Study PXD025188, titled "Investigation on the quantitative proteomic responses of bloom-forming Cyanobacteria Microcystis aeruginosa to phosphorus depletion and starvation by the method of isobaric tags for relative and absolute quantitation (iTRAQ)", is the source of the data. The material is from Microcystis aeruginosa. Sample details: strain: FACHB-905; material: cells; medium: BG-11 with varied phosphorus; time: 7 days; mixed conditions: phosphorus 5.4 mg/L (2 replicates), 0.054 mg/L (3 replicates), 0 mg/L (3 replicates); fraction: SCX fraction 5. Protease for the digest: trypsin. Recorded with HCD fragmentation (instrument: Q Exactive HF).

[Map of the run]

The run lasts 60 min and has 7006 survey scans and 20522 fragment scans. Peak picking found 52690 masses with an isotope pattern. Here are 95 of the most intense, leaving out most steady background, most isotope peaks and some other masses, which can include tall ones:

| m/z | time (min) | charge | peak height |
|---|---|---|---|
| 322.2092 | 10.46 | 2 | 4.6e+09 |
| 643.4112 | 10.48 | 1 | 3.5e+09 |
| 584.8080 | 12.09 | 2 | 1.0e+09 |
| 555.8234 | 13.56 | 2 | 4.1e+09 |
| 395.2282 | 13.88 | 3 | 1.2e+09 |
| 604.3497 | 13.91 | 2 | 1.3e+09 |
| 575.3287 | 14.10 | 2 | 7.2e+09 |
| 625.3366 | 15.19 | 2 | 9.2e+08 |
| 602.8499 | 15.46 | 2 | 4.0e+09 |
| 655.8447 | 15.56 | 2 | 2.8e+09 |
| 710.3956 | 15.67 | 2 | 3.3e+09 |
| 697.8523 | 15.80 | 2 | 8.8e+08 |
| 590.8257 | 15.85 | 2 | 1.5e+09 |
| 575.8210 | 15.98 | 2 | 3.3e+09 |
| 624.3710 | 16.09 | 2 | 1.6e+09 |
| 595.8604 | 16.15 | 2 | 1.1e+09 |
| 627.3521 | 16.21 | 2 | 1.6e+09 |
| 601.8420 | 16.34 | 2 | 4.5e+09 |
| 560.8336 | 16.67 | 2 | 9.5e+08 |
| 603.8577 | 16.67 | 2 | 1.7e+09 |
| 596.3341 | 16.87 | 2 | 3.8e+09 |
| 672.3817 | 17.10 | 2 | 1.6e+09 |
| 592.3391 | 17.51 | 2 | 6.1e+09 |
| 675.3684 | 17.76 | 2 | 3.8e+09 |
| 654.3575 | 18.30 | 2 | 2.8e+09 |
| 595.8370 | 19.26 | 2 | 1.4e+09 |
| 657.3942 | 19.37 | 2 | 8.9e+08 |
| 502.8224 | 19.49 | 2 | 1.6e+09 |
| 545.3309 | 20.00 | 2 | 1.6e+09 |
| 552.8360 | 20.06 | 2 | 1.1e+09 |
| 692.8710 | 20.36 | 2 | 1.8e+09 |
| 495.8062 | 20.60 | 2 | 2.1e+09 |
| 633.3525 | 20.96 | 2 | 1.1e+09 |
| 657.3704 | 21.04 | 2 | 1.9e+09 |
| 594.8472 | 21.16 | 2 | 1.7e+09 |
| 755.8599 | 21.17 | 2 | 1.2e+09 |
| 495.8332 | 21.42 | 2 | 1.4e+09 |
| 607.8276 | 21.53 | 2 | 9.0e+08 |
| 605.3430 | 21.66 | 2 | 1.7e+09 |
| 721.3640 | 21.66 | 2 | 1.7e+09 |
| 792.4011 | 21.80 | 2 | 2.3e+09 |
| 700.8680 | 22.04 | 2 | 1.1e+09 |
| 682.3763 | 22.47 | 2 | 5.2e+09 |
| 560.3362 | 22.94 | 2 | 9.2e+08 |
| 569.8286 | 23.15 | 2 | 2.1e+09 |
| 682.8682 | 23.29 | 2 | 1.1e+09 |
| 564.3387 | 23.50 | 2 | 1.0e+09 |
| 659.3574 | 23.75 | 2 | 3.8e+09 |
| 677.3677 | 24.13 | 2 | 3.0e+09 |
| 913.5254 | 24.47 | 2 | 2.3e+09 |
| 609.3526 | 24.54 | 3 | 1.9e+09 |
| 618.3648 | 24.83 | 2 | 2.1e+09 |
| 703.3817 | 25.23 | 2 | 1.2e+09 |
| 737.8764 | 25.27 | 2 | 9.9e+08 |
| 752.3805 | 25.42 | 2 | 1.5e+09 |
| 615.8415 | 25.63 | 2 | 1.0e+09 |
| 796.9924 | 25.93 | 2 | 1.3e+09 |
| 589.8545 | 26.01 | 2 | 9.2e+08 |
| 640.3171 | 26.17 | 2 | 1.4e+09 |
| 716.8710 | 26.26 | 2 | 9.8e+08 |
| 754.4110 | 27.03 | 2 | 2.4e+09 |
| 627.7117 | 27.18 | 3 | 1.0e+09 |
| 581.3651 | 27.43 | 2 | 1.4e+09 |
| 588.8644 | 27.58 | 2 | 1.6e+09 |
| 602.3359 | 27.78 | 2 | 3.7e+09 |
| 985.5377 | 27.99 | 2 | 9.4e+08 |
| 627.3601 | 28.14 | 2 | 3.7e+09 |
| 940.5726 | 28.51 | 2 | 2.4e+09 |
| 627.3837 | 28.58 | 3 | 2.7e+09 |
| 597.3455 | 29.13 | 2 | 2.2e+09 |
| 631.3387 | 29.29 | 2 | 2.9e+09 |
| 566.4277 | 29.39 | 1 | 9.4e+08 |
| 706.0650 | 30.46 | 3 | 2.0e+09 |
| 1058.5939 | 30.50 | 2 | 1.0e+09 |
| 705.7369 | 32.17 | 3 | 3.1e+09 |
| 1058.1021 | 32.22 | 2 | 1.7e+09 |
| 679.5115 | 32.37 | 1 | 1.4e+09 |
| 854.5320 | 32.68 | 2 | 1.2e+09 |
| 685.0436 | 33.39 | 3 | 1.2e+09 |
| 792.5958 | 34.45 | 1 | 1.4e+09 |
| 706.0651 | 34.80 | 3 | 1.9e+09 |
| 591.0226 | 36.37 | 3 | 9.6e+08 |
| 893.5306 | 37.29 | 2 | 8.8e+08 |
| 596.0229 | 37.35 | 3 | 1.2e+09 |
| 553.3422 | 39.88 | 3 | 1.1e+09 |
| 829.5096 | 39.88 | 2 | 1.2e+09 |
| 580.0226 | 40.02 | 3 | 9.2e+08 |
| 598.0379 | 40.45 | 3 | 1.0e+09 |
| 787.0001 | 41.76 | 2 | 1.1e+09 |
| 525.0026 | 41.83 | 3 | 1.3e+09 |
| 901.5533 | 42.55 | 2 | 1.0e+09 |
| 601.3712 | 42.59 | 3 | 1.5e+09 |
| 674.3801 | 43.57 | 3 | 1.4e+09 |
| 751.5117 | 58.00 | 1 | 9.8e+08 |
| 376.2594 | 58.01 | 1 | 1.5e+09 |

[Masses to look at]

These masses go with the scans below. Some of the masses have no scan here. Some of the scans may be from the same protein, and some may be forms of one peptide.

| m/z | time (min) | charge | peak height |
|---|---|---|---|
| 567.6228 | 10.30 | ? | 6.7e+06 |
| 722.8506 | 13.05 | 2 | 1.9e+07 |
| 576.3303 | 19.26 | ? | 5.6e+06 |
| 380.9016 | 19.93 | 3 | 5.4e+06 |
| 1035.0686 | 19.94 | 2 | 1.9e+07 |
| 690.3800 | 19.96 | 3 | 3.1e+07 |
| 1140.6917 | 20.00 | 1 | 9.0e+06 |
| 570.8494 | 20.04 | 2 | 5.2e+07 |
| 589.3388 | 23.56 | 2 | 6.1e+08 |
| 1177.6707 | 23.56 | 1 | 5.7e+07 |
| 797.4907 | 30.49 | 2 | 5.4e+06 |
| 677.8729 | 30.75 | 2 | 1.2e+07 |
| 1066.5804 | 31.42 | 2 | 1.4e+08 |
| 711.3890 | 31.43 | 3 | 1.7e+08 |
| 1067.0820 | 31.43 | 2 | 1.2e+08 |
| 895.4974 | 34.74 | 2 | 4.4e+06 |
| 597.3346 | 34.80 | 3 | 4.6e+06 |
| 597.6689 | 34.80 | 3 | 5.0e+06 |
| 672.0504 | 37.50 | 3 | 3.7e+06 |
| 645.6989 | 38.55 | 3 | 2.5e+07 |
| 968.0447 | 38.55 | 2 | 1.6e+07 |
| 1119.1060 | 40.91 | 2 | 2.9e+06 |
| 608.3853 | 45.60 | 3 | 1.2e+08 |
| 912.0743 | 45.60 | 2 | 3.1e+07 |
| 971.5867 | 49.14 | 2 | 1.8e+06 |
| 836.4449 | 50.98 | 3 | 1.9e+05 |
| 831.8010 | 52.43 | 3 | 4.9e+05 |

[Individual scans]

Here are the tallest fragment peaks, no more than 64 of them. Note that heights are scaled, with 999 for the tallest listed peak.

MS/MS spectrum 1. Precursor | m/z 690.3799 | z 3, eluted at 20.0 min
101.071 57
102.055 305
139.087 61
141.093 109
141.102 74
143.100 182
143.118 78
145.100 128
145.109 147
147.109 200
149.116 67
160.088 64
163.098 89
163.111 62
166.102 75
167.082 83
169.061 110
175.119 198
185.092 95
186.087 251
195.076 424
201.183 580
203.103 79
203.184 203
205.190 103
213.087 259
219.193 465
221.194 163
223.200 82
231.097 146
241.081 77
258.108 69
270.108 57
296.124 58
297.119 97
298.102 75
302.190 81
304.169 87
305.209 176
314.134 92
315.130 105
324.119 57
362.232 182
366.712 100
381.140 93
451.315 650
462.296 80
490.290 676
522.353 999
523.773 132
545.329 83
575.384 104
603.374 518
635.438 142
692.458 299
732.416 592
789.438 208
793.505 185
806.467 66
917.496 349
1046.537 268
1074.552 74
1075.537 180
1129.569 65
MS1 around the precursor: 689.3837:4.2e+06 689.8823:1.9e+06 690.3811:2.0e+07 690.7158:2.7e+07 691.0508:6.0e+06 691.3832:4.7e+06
Peptide: [+304.2054]-GQIEGQETETGIAK[+304.2054]
How sure: confident
From: Elongation factor G (fus, B0JSE1)
Peaks accounted for: {"451.315": "y1", "522.353": "y2", "635.438": "y3", "692.458": "y4", "793.505": "y5", "362.232": "b1", "490.290": "b2", "603.374": "b3", "732.416": "b4", "789.438": "b5", "917.496": "b6", "1046.537": "b7", "1129.569": "b8-H2O", "462.296": "a2", "575.384": "a3", "186.087": "internal-GQ", "203.103": "internal-ET-CO", "213.087": "internal-ET-H2O", "231.097": "internal-ET", "258.108": "internal-QE", "297.119": "internal-EGQ-H2O", "315.130": "internal-EGQ", "101.071": "immonium Q", "102.055": "immonium E", "305.209": "whole tag"}

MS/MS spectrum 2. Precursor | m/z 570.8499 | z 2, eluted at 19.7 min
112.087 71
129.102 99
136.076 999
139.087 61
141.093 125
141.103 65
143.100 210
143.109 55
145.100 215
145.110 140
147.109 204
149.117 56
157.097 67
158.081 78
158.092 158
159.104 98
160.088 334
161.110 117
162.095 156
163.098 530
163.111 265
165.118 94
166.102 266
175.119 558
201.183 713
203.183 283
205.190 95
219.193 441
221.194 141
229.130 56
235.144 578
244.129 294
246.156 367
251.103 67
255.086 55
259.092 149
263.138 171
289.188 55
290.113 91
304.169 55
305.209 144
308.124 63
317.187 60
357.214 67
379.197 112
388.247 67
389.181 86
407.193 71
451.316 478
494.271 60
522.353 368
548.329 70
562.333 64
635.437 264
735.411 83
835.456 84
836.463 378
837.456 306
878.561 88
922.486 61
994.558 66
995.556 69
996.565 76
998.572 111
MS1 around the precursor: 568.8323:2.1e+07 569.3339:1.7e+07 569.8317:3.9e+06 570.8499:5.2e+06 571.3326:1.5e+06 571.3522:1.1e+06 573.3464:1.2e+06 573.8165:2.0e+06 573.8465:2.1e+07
Peptide: VYSGVLAK[+304.2054]
How sure: confident
From: Elongation factor G (fus, B0JSE1)
Peaks accounted for: {"451.316": "y1", "522.353": "y2", "635.437": "y3", "878.561": "y6", "263.138": "b2", "407.193": "b4", "389.181": "b4-H2O", "235.144": "a2", "379.197": "a4", "562.333": "precursor-NH3++", "244.129": "internal-SGV", "290.113": "internal-YSG-H2O", "308.124": "internal-YSG", "357.214": "internal-SGVL", "136.076": "immonium Y", "305.209": "whole tag"}

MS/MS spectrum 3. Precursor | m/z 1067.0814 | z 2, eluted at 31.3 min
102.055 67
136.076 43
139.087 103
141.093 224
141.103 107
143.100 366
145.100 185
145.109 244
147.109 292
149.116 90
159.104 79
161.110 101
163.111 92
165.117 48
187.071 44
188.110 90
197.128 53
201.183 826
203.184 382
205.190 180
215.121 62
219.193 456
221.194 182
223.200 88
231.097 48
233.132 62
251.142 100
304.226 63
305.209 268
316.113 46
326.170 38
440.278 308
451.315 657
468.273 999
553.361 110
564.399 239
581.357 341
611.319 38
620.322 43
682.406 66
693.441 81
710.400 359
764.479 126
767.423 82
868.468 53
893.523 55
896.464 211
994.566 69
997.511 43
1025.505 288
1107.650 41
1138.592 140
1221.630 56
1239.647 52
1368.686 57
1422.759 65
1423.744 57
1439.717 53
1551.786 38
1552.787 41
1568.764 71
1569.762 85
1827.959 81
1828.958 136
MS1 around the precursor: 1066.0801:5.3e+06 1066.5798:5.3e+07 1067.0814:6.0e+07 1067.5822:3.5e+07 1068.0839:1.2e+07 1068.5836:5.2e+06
Peptide: [+304.2054]-YLEGEELTEAEIK[+304.2054] at M+1
How sure: confident
From: Elongation factor G (fus, B0JSE1)
Peaks accounted for: {"451.315": "y1", "564.399": "y2", "693.441": "y3", "764.479": "y4", "893.523": "y5", "994.566": "y6", "1107.650": "y7", "1422.759": "y10", "1551.786": "y11", "468.273": "b1", "581.357": "b2", "710.400": "b3", "767.423": "b4", "896.464": "b5", "1025.505": "b6", "1138.592": "b7", "1239.647": "b8", "1368.686": "b9", "1439.717": "b10", "1568.764": "b11", "1221.630": "b8-H2O", "440.278": "a1", "553.361": "a2", "682.406": "a3", "868.468": "a5", "997.511": "a6", "187.071": "internal-EG", "231.097": "internal-TE", "316.113": "internal-EGE", "102.055": "immonium E", "136.076": "immonium Y", "305.209": "whole tag", "1552.787": "y11 isotope", "1569.762": "b11 isotope"}

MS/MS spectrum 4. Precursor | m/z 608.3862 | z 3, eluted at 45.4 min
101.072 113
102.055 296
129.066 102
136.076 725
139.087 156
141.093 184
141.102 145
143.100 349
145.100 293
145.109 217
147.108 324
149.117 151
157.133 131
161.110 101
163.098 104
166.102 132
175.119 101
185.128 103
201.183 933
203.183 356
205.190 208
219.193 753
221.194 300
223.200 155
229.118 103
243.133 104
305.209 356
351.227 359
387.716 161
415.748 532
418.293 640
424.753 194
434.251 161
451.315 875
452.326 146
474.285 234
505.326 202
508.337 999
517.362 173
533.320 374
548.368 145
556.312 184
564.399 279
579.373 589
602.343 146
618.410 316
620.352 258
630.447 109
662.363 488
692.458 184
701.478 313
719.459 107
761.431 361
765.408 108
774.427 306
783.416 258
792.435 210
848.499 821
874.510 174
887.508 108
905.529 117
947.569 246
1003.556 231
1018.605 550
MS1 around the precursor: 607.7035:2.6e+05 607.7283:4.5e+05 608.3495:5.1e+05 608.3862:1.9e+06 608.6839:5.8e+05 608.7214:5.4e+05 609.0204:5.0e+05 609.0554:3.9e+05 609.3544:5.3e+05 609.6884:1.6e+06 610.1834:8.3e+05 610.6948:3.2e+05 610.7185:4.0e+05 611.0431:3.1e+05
Peptide: [+304.2054]-SLLTEVAILAGK[+304.2054]
How sure: confident
From: Protein conferring resistance to acetazolamide Zam (zam, B0JH58)
Peaks accounted for: {"451.315": "y1", "508.337": "y2", "579.373": "y3", "692.458": "y4", "505.326": "b2", "618.410": "b3", "719.459": "b4", "848.499": "b5", "947.569": "b6", "1018.605": "b7", "102.055": "immonium E", "305.209": "whole tag"}

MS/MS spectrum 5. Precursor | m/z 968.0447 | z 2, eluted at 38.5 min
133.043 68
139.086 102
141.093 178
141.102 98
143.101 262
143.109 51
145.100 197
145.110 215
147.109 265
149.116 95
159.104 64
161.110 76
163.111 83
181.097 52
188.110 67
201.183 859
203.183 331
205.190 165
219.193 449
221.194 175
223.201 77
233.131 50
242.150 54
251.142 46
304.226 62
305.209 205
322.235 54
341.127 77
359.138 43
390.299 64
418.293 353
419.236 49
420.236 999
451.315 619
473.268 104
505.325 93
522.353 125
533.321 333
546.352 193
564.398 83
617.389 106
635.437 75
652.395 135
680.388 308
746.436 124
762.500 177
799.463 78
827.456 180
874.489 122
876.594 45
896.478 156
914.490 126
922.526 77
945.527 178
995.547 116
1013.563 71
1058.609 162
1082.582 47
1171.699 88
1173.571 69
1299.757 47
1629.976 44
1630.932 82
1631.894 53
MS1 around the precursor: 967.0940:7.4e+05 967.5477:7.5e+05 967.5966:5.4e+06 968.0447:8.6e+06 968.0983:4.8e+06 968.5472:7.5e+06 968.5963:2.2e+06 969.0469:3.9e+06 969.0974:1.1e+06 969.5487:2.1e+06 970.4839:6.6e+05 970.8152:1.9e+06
Peptide: [+304.2054]-DLFFSVC[+57.0215]PTLK[+304.2054]
How sure: confident
From: Protein conferring resistance to acetazolamide Zam (zam, B0JH58)
Peaks accounted for: {"451.315": "y1", "564.398": "y2", "762.500": "y4", "922.526": "y5", "420.236": "b1", "533.321": "b2", "680.388": "b3", "827.456": "b4", "914.490": "b5", "1013.563": "b6", "1173.571": "b7", "896.478": "b5-H2O", "995.547": "b6-H2O", "505.325": "a2", "652.395": "a3", "799.463": "a4", "341.127": "internal-C[+57.0215]PT-H2O", "359.138": "internal-C[+57.0215]PT", "133.043": "immonium C(cam)", "305.209": "whole tag"}

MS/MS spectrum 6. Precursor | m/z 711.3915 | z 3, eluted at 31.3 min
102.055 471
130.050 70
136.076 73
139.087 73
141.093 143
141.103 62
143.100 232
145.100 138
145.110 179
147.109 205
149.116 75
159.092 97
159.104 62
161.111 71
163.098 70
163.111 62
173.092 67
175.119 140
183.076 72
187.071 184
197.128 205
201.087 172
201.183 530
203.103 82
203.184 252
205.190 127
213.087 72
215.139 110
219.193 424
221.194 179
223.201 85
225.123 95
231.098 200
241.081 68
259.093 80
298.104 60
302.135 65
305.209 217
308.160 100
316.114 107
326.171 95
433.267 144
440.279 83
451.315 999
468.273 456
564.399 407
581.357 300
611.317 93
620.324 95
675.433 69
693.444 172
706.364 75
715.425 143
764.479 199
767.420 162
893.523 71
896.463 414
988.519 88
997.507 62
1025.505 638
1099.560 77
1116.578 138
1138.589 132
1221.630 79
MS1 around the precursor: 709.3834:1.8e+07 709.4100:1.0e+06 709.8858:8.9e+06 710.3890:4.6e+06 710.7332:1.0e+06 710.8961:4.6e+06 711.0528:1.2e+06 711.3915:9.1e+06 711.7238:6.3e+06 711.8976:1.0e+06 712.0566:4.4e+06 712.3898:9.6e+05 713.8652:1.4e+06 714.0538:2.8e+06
Peptide: [+304.2054]-YLEGEELTEAEIK[+304.2054]
How sure: confident
From: Elongation factor G (fus, B0JSE1)
Peaks accounted for: {"451.315": "y1", "564.399": "y2", "693.444": "y3", "764.479": "y4", "893.523": "y5", "468.273": "b1", "581.357": "b2", "767.420": "b4", "896.463": "b5", "1025.505": "b6", "1138.589": "b7", "675.433": "y3-H2O", "1221.630": "b8-H2O", "440.279": "a1", "997.507": "a6", "298.104": "internal-EGE-H2O", "302.135": "internal-TEA", "316.114": "internal-EGE", "102.055": "immonium E", "136.076": "immonium Y", "305.209": "whole tag"}

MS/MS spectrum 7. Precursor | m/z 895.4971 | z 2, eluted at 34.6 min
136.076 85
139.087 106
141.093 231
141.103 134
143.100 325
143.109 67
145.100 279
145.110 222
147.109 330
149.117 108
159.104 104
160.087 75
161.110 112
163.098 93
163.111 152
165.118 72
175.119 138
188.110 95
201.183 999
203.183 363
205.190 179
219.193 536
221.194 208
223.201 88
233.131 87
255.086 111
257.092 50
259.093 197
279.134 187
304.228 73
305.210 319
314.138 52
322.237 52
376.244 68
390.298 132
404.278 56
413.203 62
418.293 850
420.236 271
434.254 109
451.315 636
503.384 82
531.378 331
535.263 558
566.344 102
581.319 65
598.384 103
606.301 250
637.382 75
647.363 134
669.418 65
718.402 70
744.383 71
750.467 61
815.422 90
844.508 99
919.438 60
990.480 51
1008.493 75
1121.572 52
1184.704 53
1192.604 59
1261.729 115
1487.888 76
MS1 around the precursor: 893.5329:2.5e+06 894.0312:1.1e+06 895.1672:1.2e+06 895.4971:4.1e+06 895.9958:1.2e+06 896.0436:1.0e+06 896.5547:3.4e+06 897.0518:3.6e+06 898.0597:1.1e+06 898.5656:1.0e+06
Peptide: [+304.2054]-DDAPFSALAFK[+304.2054]
How sure: confident
From: Elongation factor G (fus, B0JSE1)
Peaks accounted for: {"451.315": "y1", "598.384": "y2", "669.418": "y3", "1184.704": "y8", "420.236": "b1", "535.263": "b2", "606.301": "b3", "1008.493": "b7", "1121.572": "b8", "1192.604": "b9", "919.438": "b6-H2O", "990.480": "b7-H2O", "305.210": "whole tag"}

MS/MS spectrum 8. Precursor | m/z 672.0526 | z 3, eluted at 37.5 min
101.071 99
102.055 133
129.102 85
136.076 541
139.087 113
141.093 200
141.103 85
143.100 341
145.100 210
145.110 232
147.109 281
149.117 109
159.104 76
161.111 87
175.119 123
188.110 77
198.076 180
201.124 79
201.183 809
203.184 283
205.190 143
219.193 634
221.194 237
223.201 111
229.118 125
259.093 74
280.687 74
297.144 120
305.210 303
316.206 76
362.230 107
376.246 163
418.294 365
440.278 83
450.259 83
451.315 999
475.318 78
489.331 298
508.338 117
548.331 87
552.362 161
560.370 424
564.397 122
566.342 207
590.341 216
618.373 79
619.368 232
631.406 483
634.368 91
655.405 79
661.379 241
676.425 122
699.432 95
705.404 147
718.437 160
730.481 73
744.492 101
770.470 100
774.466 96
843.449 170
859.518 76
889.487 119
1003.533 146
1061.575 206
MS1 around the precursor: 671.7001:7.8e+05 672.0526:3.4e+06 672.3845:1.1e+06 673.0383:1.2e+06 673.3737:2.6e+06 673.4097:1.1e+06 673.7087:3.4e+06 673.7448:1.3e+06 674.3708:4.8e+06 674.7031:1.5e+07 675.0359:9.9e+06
Peptide: [+304.2054]-GIDALN[+0.9840]NLQAFTK[+304.2054]
How sure: probable
Alternative assignments: [+304.2054]-GIDALNN[+0.9840]LQAFTK[+304.2054] (unlikely)
From: Aldo/keto reductase family protein (MAE_58270, B0JIU1)
Fragments explained for the leading candidate: {"451.315": "y1", "552.362": "y2", "699.432": "y3", "770.470": "y4", "362.230": "b1", "475.318": "b2", "590.341": "b3", "661.379": "b4", "774.466": "b5", "889.487": "b6", "1003.533": "b7", "101.071": "immonium Q", "305.210": "whole tag"}

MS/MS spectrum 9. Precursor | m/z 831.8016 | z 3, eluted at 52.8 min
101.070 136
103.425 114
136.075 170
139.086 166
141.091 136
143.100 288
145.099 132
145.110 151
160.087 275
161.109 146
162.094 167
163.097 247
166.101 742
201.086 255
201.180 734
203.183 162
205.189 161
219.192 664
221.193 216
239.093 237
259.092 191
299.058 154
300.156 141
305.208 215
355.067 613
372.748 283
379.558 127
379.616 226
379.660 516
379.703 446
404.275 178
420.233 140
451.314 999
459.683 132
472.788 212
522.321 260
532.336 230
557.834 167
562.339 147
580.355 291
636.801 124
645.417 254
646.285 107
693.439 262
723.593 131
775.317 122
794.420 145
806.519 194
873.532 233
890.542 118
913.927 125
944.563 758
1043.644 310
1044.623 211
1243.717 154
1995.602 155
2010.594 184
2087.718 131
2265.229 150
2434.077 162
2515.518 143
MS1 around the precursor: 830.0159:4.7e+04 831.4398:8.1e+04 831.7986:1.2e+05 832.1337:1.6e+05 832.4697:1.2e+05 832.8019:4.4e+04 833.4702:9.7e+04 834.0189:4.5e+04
Peptide: [+304.2054]-VQLVEAVAEADEELLEK[+304.2054]
How sure: confident
From: Elongation factor G (fus, B0JSE1)
Peaks accounted for: {"451.314": "y1", "580.355": "y2", "693.439": "y3", "806.519": "y4", "404.275": "b1", "532.336": "b2", "645.417": "b3", "873.532": "b5", "944.563": "b6", "1043.644": "b7", "1243.717": "b9", "562.339": "y2-H2O", "101.070": "immonium Q", "305.208": "whole tag"}

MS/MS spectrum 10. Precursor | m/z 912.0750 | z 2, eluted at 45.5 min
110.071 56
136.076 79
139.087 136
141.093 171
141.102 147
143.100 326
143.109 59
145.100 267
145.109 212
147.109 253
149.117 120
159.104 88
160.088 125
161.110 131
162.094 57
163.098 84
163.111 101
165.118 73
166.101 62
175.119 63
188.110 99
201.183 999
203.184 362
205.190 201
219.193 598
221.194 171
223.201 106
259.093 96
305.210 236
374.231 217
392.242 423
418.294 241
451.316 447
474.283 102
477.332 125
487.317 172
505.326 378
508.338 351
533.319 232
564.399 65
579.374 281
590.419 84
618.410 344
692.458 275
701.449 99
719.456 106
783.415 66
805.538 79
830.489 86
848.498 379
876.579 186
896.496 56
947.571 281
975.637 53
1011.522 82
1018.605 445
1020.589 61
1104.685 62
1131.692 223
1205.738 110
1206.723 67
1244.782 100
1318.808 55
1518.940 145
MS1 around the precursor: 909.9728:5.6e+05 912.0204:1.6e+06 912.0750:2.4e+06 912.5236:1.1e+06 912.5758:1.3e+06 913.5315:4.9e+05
The same neutral mass as scan 4, in a different charge state and at about the same time. The peaks in common include that scan's b4, b5, b6, b7, y1, y2, y3 and y4.
Peptide: [+304.2054]-SLLTEVAILAGK[+304.2054]
How sure: confident
From: Protein conferring resistance to acetazolamide Zam (zam, B0JH58)
Peaks accounted for: {"451.316": "y1", "508.338": "y2", "579.374": "y3", "692.458": "y4", "805.538": "y5", "876.579": "y6", "975.637": "y7", "1104.685": "y8", "1205.738": "y9", "1318.808": "y10", "392.242": "b1", "505.326": "b2", "618.410": "b3", "719.456": "b4", "848.498": "b5", "947.571": "b6", "1018.605": "b7", "1131.692": "b8", "1244.782": "b9", "487.317": "b2-H2O", "701.449": "b4-H2O", "830.489": "b5-H2O", "477.332": "a2", "590.419": "a3", "305.210": "whole tag"}

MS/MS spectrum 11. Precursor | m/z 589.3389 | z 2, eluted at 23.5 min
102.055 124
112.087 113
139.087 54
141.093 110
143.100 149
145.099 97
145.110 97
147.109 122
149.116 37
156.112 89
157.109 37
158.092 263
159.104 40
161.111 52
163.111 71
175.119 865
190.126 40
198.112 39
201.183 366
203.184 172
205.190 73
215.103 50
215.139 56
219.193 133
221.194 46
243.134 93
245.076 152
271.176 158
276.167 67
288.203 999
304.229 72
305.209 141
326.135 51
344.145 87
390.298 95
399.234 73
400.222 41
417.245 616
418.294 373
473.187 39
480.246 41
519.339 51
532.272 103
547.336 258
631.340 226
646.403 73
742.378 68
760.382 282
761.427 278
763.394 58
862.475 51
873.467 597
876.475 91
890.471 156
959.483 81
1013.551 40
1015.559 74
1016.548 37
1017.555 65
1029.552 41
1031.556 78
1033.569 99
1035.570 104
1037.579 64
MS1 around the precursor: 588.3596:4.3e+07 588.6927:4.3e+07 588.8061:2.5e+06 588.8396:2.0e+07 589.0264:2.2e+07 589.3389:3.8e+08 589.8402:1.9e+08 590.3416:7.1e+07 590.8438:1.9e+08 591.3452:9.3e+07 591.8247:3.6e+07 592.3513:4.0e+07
Peptide: [+304.2054]-IEVDELR
How sure: confident
From: Elongation factor G (fus, B0JSE1)
Peaks accounted for: {"175.119": "y1", "288.203": "y2", "417.245": "y3", "532.272": "y4", "631.340": "y5", "760.382": "y6", "418.294": "b1", "547.336": "b2", "646.403": "b3", "761.427": "b4", "890.471": "b5", "157.109": "y1-H2O", "158.092": "y1-NH3", "271.176": "y2-NH3", "399.234": "y3-H2O", "400.222": "y3-NH3", "742.378": "y6-H2O", "390.298": "a1", "519.339": "a2", "862.475": "a5", "215.103": "internal-VD", "215.139": "internal-EL-CO", "243.134": "internal-EL", "245.076": "internal-DE", "326.135": "internal-EVD-H2O", "344.145": "internal-EVD", "473.187": "internal-EVDE", "102.055": "immonium E", "112.087": "immonium R-NH3"}

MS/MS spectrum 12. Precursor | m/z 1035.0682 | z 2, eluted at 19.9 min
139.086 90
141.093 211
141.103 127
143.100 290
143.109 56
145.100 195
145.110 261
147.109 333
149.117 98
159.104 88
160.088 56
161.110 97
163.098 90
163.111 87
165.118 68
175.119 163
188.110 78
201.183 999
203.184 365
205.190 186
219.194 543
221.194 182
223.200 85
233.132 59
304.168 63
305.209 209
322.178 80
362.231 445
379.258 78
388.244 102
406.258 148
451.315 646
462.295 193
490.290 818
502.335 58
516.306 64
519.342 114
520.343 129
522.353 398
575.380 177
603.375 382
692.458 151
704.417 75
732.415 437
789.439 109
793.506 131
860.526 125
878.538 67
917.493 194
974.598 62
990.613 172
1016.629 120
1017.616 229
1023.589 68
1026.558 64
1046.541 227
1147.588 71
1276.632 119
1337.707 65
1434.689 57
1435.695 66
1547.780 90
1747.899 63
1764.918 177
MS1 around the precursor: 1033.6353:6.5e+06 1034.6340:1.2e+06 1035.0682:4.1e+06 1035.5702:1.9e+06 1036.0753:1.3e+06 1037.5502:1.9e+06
The same neutral mass as scan 1, in a different charge state and at about the same time. The peaks in common include scan 1's b4, b5, b6, b7, y1, y2, y4 and y5.
Peptide: [+304.2054]-GQIEGQETETGIAK[+304.2054]
How sure: confident
From: Elongation factor G (fus, B0JSE1)
Peaks accounted for: {"451.315": "y1", "522.353": "y2", "692.458": "y4", "793.506": "y5", "1023.589": "y7", "1337.707": "y10", "362.231": "b1", "490.290": "b2", "603.375": "b3", "732.415": "b4", "789.439": "b5", "917.493": "b6", "1046.541": "b7", "1147.588": "b8", "1276.632": "b9", "1434.689": "b11", "1547.780": "b12", "462.295": "a2", "575.380": "a3", "704.417": "a4", "1026.558": "precursor-NH3++", "305.209": "whole tag", "1435.695": "b11 isotope"}

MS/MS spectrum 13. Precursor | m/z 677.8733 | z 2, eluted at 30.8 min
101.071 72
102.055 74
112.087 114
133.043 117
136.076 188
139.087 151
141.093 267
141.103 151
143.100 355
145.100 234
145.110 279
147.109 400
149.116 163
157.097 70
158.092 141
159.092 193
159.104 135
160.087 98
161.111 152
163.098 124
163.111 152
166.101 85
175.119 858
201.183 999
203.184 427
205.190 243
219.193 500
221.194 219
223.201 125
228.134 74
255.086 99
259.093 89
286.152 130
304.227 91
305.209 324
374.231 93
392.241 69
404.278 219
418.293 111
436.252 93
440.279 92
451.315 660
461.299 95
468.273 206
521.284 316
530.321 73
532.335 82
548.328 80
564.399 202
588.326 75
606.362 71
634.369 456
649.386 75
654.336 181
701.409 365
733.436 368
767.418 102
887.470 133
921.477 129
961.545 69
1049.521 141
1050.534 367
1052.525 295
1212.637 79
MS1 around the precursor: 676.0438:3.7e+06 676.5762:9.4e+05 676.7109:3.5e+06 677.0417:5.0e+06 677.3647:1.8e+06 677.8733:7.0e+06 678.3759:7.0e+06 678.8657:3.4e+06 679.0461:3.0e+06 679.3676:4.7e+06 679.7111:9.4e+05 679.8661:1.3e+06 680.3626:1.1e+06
Peptide: [+304.2054]-YADLWVQR
How sure: probable
From: Protein conferring resistance to acetazolamide Zam (zam, B0JH58)
Peaks accounted for: {"175.119": "y1", "588.326": "y4", "701.409": "y5", "887.470": "y7", "468.273": "b1", "654.336": "b3", "767.418": "b4", "158.092": "y1-NH3", "286.152": "y2-NH3", "440.279": "a1", "101.071": "immonium Q", "112.087": "immonium R-NH3", "136.076": "immonium Y", "159.092": "immonium W", "305.209": "whole tag"}

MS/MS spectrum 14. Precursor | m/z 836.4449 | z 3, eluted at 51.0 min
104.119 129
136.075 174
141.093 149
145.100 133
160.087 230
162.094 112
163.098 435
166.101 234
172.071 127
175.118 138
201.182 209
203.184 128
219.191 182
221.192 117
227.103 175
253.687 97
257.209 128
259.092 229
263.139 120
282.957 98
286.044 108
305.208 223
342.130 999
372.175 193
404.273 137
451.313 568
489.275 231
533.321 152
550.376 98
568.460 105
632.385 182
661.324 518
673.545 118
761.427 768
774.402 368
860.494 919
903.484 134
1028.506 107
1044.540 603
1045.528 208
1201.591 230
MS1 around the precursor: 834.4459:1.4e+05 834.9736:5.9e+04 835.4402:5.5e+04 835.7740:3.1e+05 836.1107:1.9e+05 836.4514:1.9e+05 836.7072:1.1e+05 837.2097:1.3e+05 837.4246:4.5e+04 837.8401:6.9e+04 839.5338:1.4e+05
Peptide: [+304.2054]-VEVEVPEDFIGNVIGDLNSR at M+2
How sure: confident
From: Elongation factor G (fus, B0JSE1)
Peaks accounted for: {"175.118": "y1", "489.275": "y4", "661.324": "y6", "774.402": "y7", "1044.540": "y10", "404.273": "b1", "533.321": "b2", "632.385": "b3", "761.427": "b4", "860.494": "b5", "342.130": "internal-PED", "305.208": "whole tag"}

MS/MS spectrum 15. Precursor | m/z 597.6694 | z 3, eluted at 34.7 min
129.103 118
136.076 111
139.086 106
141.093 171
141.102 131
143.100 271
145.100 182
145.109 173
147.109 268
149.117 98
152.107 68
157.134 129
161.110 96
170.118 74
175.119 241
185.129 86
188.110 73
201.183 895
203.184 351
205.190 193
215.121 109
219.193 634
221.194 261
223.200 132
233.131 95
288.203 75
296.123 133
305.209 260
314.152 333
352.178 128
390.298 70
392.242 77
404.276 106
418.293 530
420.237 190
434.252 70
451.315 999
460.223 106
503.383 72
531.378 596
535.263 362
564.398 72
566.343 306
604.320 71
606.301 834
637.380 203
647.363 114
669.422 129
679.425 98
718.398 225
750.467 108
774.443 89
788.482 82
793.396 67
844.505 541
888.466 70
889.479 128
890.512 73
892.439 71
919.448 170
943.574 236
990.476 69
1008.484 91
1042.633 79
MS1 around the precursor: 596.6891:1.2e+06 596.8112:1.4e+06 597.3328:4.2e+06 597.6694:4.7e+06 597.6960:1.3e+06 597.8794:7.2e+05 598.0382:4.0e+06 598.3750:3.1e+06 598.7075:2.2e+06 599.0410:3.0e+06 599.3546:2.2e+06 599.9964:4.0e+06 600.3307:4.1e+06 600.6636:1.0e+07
Peptide: [+304.2054]-DDAPFSALAFK[+304.2054] at M+1
How sure: confident
From: Elongation factor G (fus, B0JSE1)
Peaks accounted for: {"451.315": "y1", "669.422": "y3", "420.237": "b1", "535.263": "b2", "606.301": "b3", "1008.484": "b7", "919.448": "b6-H2O", "990.476": "b7-H2O", "392.242": "a1", "305.209": "whole tag"}

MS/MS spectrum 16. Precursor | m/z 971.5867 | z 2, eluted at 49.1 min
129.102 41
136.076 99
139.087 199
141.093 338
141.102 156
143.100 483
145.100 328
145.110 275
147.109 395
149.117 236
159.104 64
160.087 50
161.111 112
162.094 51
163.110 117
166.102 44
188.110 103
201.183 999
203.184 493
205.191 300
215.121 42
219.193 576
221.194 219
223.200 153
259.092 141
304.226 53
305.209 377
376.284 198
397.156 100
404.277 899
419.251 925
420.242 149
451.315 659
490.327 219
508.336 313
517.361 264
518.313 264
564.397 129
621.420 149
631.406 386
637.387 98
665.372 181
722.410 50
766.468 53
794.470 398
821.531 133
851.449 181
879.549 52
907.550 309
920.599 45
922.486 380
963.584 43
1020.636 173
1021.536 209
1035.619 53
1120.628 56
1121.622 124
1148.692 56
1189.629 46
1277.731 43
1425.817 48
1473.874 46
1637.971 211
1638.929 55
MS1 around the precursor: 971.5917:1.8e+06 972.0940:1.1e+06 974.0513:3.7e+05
Peptide: [+304.2054]-VLNYLLQETLK[+304.2054]
How sure: probable
From: Protein conferring resistance to acetazolamide Zam (zam, B0JH58)
Peaks accounted for: {"451.315": "y1", "564.397": "y2", "1035.619": "y6", "518.313": "y6++", "1425.817": "y9", "404.277": "b1", "517.361": "b2", "631.406": "b3", "794.470": "b4", "907.550": "b5", "1020.636": "b6", "1148.692": "b7", "1277.731": "b8", "376.284": "a1", "766.468": "a4", "879.549": "a5", "136.076": "immonium Y", "305.209": "whole tag"}

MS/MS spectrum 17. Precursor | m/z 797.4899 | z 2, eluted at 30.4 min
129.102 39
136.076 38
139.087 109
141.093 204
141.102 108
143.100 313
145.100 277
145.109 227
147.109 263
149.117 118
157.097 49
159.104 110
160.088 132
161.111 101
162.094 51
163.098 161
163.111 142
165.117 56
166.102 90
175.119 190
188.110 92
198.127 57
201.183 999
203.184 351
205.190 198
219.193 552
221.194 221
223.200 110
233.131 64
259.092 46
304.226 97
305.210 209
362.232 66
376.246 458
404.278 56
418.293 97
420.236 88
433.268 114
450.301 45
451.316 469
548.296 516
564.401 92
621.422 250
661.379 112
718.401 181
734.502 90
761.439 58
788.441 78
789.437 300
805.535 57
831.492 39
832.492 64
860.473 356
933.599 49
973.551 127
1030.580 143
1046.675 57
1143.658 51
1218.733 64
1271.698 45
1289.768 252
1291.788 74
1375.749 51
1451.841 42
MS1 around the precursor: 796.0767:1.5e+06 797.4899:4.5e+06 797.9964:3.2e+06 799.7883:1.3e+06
Peptide: [+304.2054]-AGDLGAAIGLK[+304.2054]
How sure: confident
From: Elongation factor G (fus, B0JSE1)
Peaks accounted for: {"451.316": "y1", "564.401": "y2", "621.422": "y3", "734.502": "y4", "805.535": "y5", "933.599": "y7", "1046.675": "y8", "1218.733": "y10", "376.246": "b1", "433.268": "b2", "548.296": "b3", "661.379": "b4", "718.401": "b5", "789.437": "b6", "860.473": "b7", "973.551": "b8", "1030.580": "b9", "1143.658": "b10", "761.439": "a6", "305.210": "whole tag"}

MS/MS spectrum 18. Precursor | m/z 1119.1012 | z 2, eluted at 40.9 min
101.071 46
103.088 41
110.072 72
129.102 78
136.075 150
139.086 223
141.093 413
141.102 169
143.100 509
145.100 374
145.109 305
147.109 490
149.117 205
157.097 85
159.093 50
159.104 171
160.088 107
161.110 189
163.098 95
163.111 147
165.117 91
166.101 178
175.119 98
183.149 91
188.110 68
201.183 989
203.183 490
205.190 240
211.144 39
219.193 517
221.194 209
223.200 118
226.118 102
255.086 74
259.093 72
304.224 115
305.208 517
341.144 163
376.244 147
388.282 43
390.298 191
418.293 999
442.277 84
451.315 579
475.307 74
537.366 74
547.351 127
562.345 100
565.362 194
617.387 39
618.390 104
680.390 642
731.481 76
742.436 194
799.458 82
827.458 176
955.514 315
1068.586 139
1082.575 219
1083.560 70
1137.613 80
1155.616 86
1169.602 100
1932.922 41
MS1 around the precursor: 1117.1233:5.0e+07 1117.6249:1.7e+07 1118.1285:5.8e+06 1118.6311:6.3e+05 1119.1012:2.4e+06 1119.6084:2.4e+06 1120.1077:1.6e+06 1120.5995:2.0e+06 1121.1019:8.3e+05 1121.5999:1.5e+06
Peptide: [+304.2054]-IFDFQLSPQDYQK[+304.2054]
How sure: confident
From: Aldo/keto reductase family protein (MAE_58270, B0JIU1)
Peaks accounted for: {"451.315": "y1", "742.436": "y3", "1082.575": "y6", "1169.602": "y7", "418.293": "b1", "565.362": "b2", "680.390": "b3", "827.458": "b4", "955.514": "b5", "1068.586": "b6", "1155.616": "b7", "562.345": "y2-NH3", "547.351": "b2-H2O", "1137.613": "b7-H2O", "390.298": "a1", "537.366": "a2", "799.458": "a4", "341.144": "internal-PQD", "101.071": "immonium Q", "136.075": "immonium Y"}

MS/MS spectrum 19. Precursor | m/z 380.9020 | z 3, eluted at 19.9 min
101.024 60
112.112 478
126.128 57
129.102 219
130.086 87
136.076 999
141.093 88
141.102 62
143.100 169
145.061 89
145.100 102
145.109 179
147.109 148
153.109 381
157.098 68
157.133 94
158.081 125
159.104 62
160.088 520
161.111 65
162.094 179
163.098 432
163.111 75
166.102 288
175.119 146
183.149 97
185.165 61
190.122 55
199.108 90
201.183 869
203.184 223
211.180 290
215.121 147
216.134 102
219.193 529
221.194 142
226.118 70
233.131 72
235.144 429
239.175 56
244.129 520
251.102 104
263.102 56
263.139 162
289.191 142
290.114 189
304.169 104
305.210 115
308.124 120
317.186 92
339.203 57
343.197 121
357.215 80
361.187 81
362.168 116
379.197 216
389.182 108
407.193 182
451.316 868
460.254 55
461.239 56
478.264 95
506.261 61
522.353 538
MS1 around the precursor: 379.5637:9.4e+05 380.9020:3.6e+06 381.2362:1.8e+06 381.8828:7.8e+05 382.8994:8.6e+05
The same neutral mass as scan 2, in a different charge state and at about the same time. The peaks in common include that scan's b2, b4, y1 and y2.
Peptide: VYSGVLAK[+304.2054]
How sure: confident
From: Elongation factor G (fus, B0JSE1)
Peaks accounted for: {"451.316": "y1", "522.353": "y2", "263.139": "b2", "407.193": "b4", "506.261": "b5", "389.182": "b4-H2O", "235.144": "a2", "379.197": "a4", "478.264": "a5", "226.118": "internal-SGV-H2O", "244.129": "internal-SGV", "290.114": "internal-YSG-H2O", "308.124": "internal-YSG", "357.215": "internal-SGVL", "136.076": "immonium Y", "305.210": "whole tag"}

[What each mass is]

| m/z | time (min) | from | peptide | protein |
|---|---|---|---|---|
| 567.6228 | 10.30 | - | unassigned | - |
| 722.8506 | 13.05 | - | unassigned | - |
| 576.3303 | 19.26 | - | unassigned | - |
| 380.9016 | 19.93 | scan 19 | VYSGVLAK[+304.2054] | fus |
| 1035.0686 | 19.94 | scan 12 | [+304.2054]-GQIEGQETETGIAK[+304.2054] | fus |
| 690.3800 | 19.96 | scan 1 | [+304.2054]-GQIEGQETETGIAK[+304.2054] | fus |
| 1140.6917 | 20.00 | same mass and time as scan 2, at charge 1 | VYSGVLAK[+304.2054] | fus |
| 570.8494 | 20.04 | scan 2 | VYSGVLAK[+304.2054] | fus |
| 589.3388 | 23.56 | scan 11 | [+304.2054]-IEVDELR | fus |
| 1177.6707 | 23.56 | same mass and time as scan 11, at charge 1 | [+304.2054]-IEVDELR | fus |
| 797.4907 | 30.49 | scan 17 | [+304.2054]-AGDLGAAIGLK[+304.2054] | fus |
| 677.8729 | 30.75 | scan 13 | [+304.2054]-YADLWVQR | zam |
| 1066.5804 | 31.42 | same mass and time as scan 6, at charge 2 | [+304.2054]-YLEGEELTEAEIK[+304.2054] | fus |
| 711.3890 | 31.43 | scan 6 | [+304.2054]-YLEGEELTEAEIK[+304.2054] | fus |
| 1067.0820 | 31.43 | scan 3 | [+304.2054]-YLEGEELTEAEIK[+304.2054] at M+1 | fus |
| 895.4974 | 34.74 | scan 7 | [+304.2054]-DDAPFSALAFK[+304.2054] | fus |
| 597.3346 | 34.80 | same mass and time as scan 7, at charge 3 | [+304.2054]-DDAPFSALAFK[+304.2054] | fus |
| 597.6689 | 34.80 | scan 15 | [+304.2054]-DDAPFSALAFK[+304.2054] at M+1 | fus |
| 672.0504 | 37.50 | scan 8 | [+304.2054]-GIDALN[+0.9840]NLQAFTK[+304.2054] (site uncertain) | Aldo/keto reductase family protein (B0JIU1) |
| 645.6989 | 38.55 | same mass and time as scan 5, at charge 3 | [+304.2054]-DLFFSVC[+57.0215]PTLK[+304.2054] | zam |
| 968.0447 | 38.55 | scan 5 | [+304.2054]-DLFFSVC[+57.0215]PTLK[+304.2054] | zam |
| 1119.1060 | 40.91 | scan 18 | [+304.2054]-IFDFQLSPQDYQK[+304.2054] | Aldo/keto reductase family protein (B0JIU1) |
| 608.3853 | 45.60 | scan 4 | [+304.2054]-SLLTEVAILAGK[+304.2054] | zam |
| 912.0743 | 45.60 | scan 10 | [+304.2054]-SLLTEVAILAGK[+304.2054] | zam |
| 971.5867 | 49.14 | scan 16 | [+304.2054]-VLNYLLQETLK[+304.2054] | zam |
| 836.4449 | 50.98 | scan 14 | [+304.2054]-VEVEVPEDFIGNVIGDLNSR at M+2 | fus |
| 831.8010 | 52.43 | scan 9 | [+304.2054]-VQLVEAVAEADEELLEK[+304.2054] | fus |

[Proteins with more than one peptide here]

- Scans 1, 2, 3, 6, 7, 9, 11, 12, 14, 15, 17 and 19: 8 peptides of Elongation factor G (fus, B0JSE1). These scans cover residues 203-232, 294-304, 318-325, 352-369, 595-614 and 616-629 of its 682 residues.
- Scans 4, 5, 10, 13 and 16: 4 peptides of Protein conferring resistance to acetazolamide Zam (zam, B0JH58). These scans cover residues 397-407, 445-456, 524-534 and 564-571 of its 750 residues.
- Scans 8 and 18: 2 peptides of Aldo/keto reductase family protein (MAE_58270, B0JIU1). These scans cover residues 77-89 and 301-313 of its 337 residues.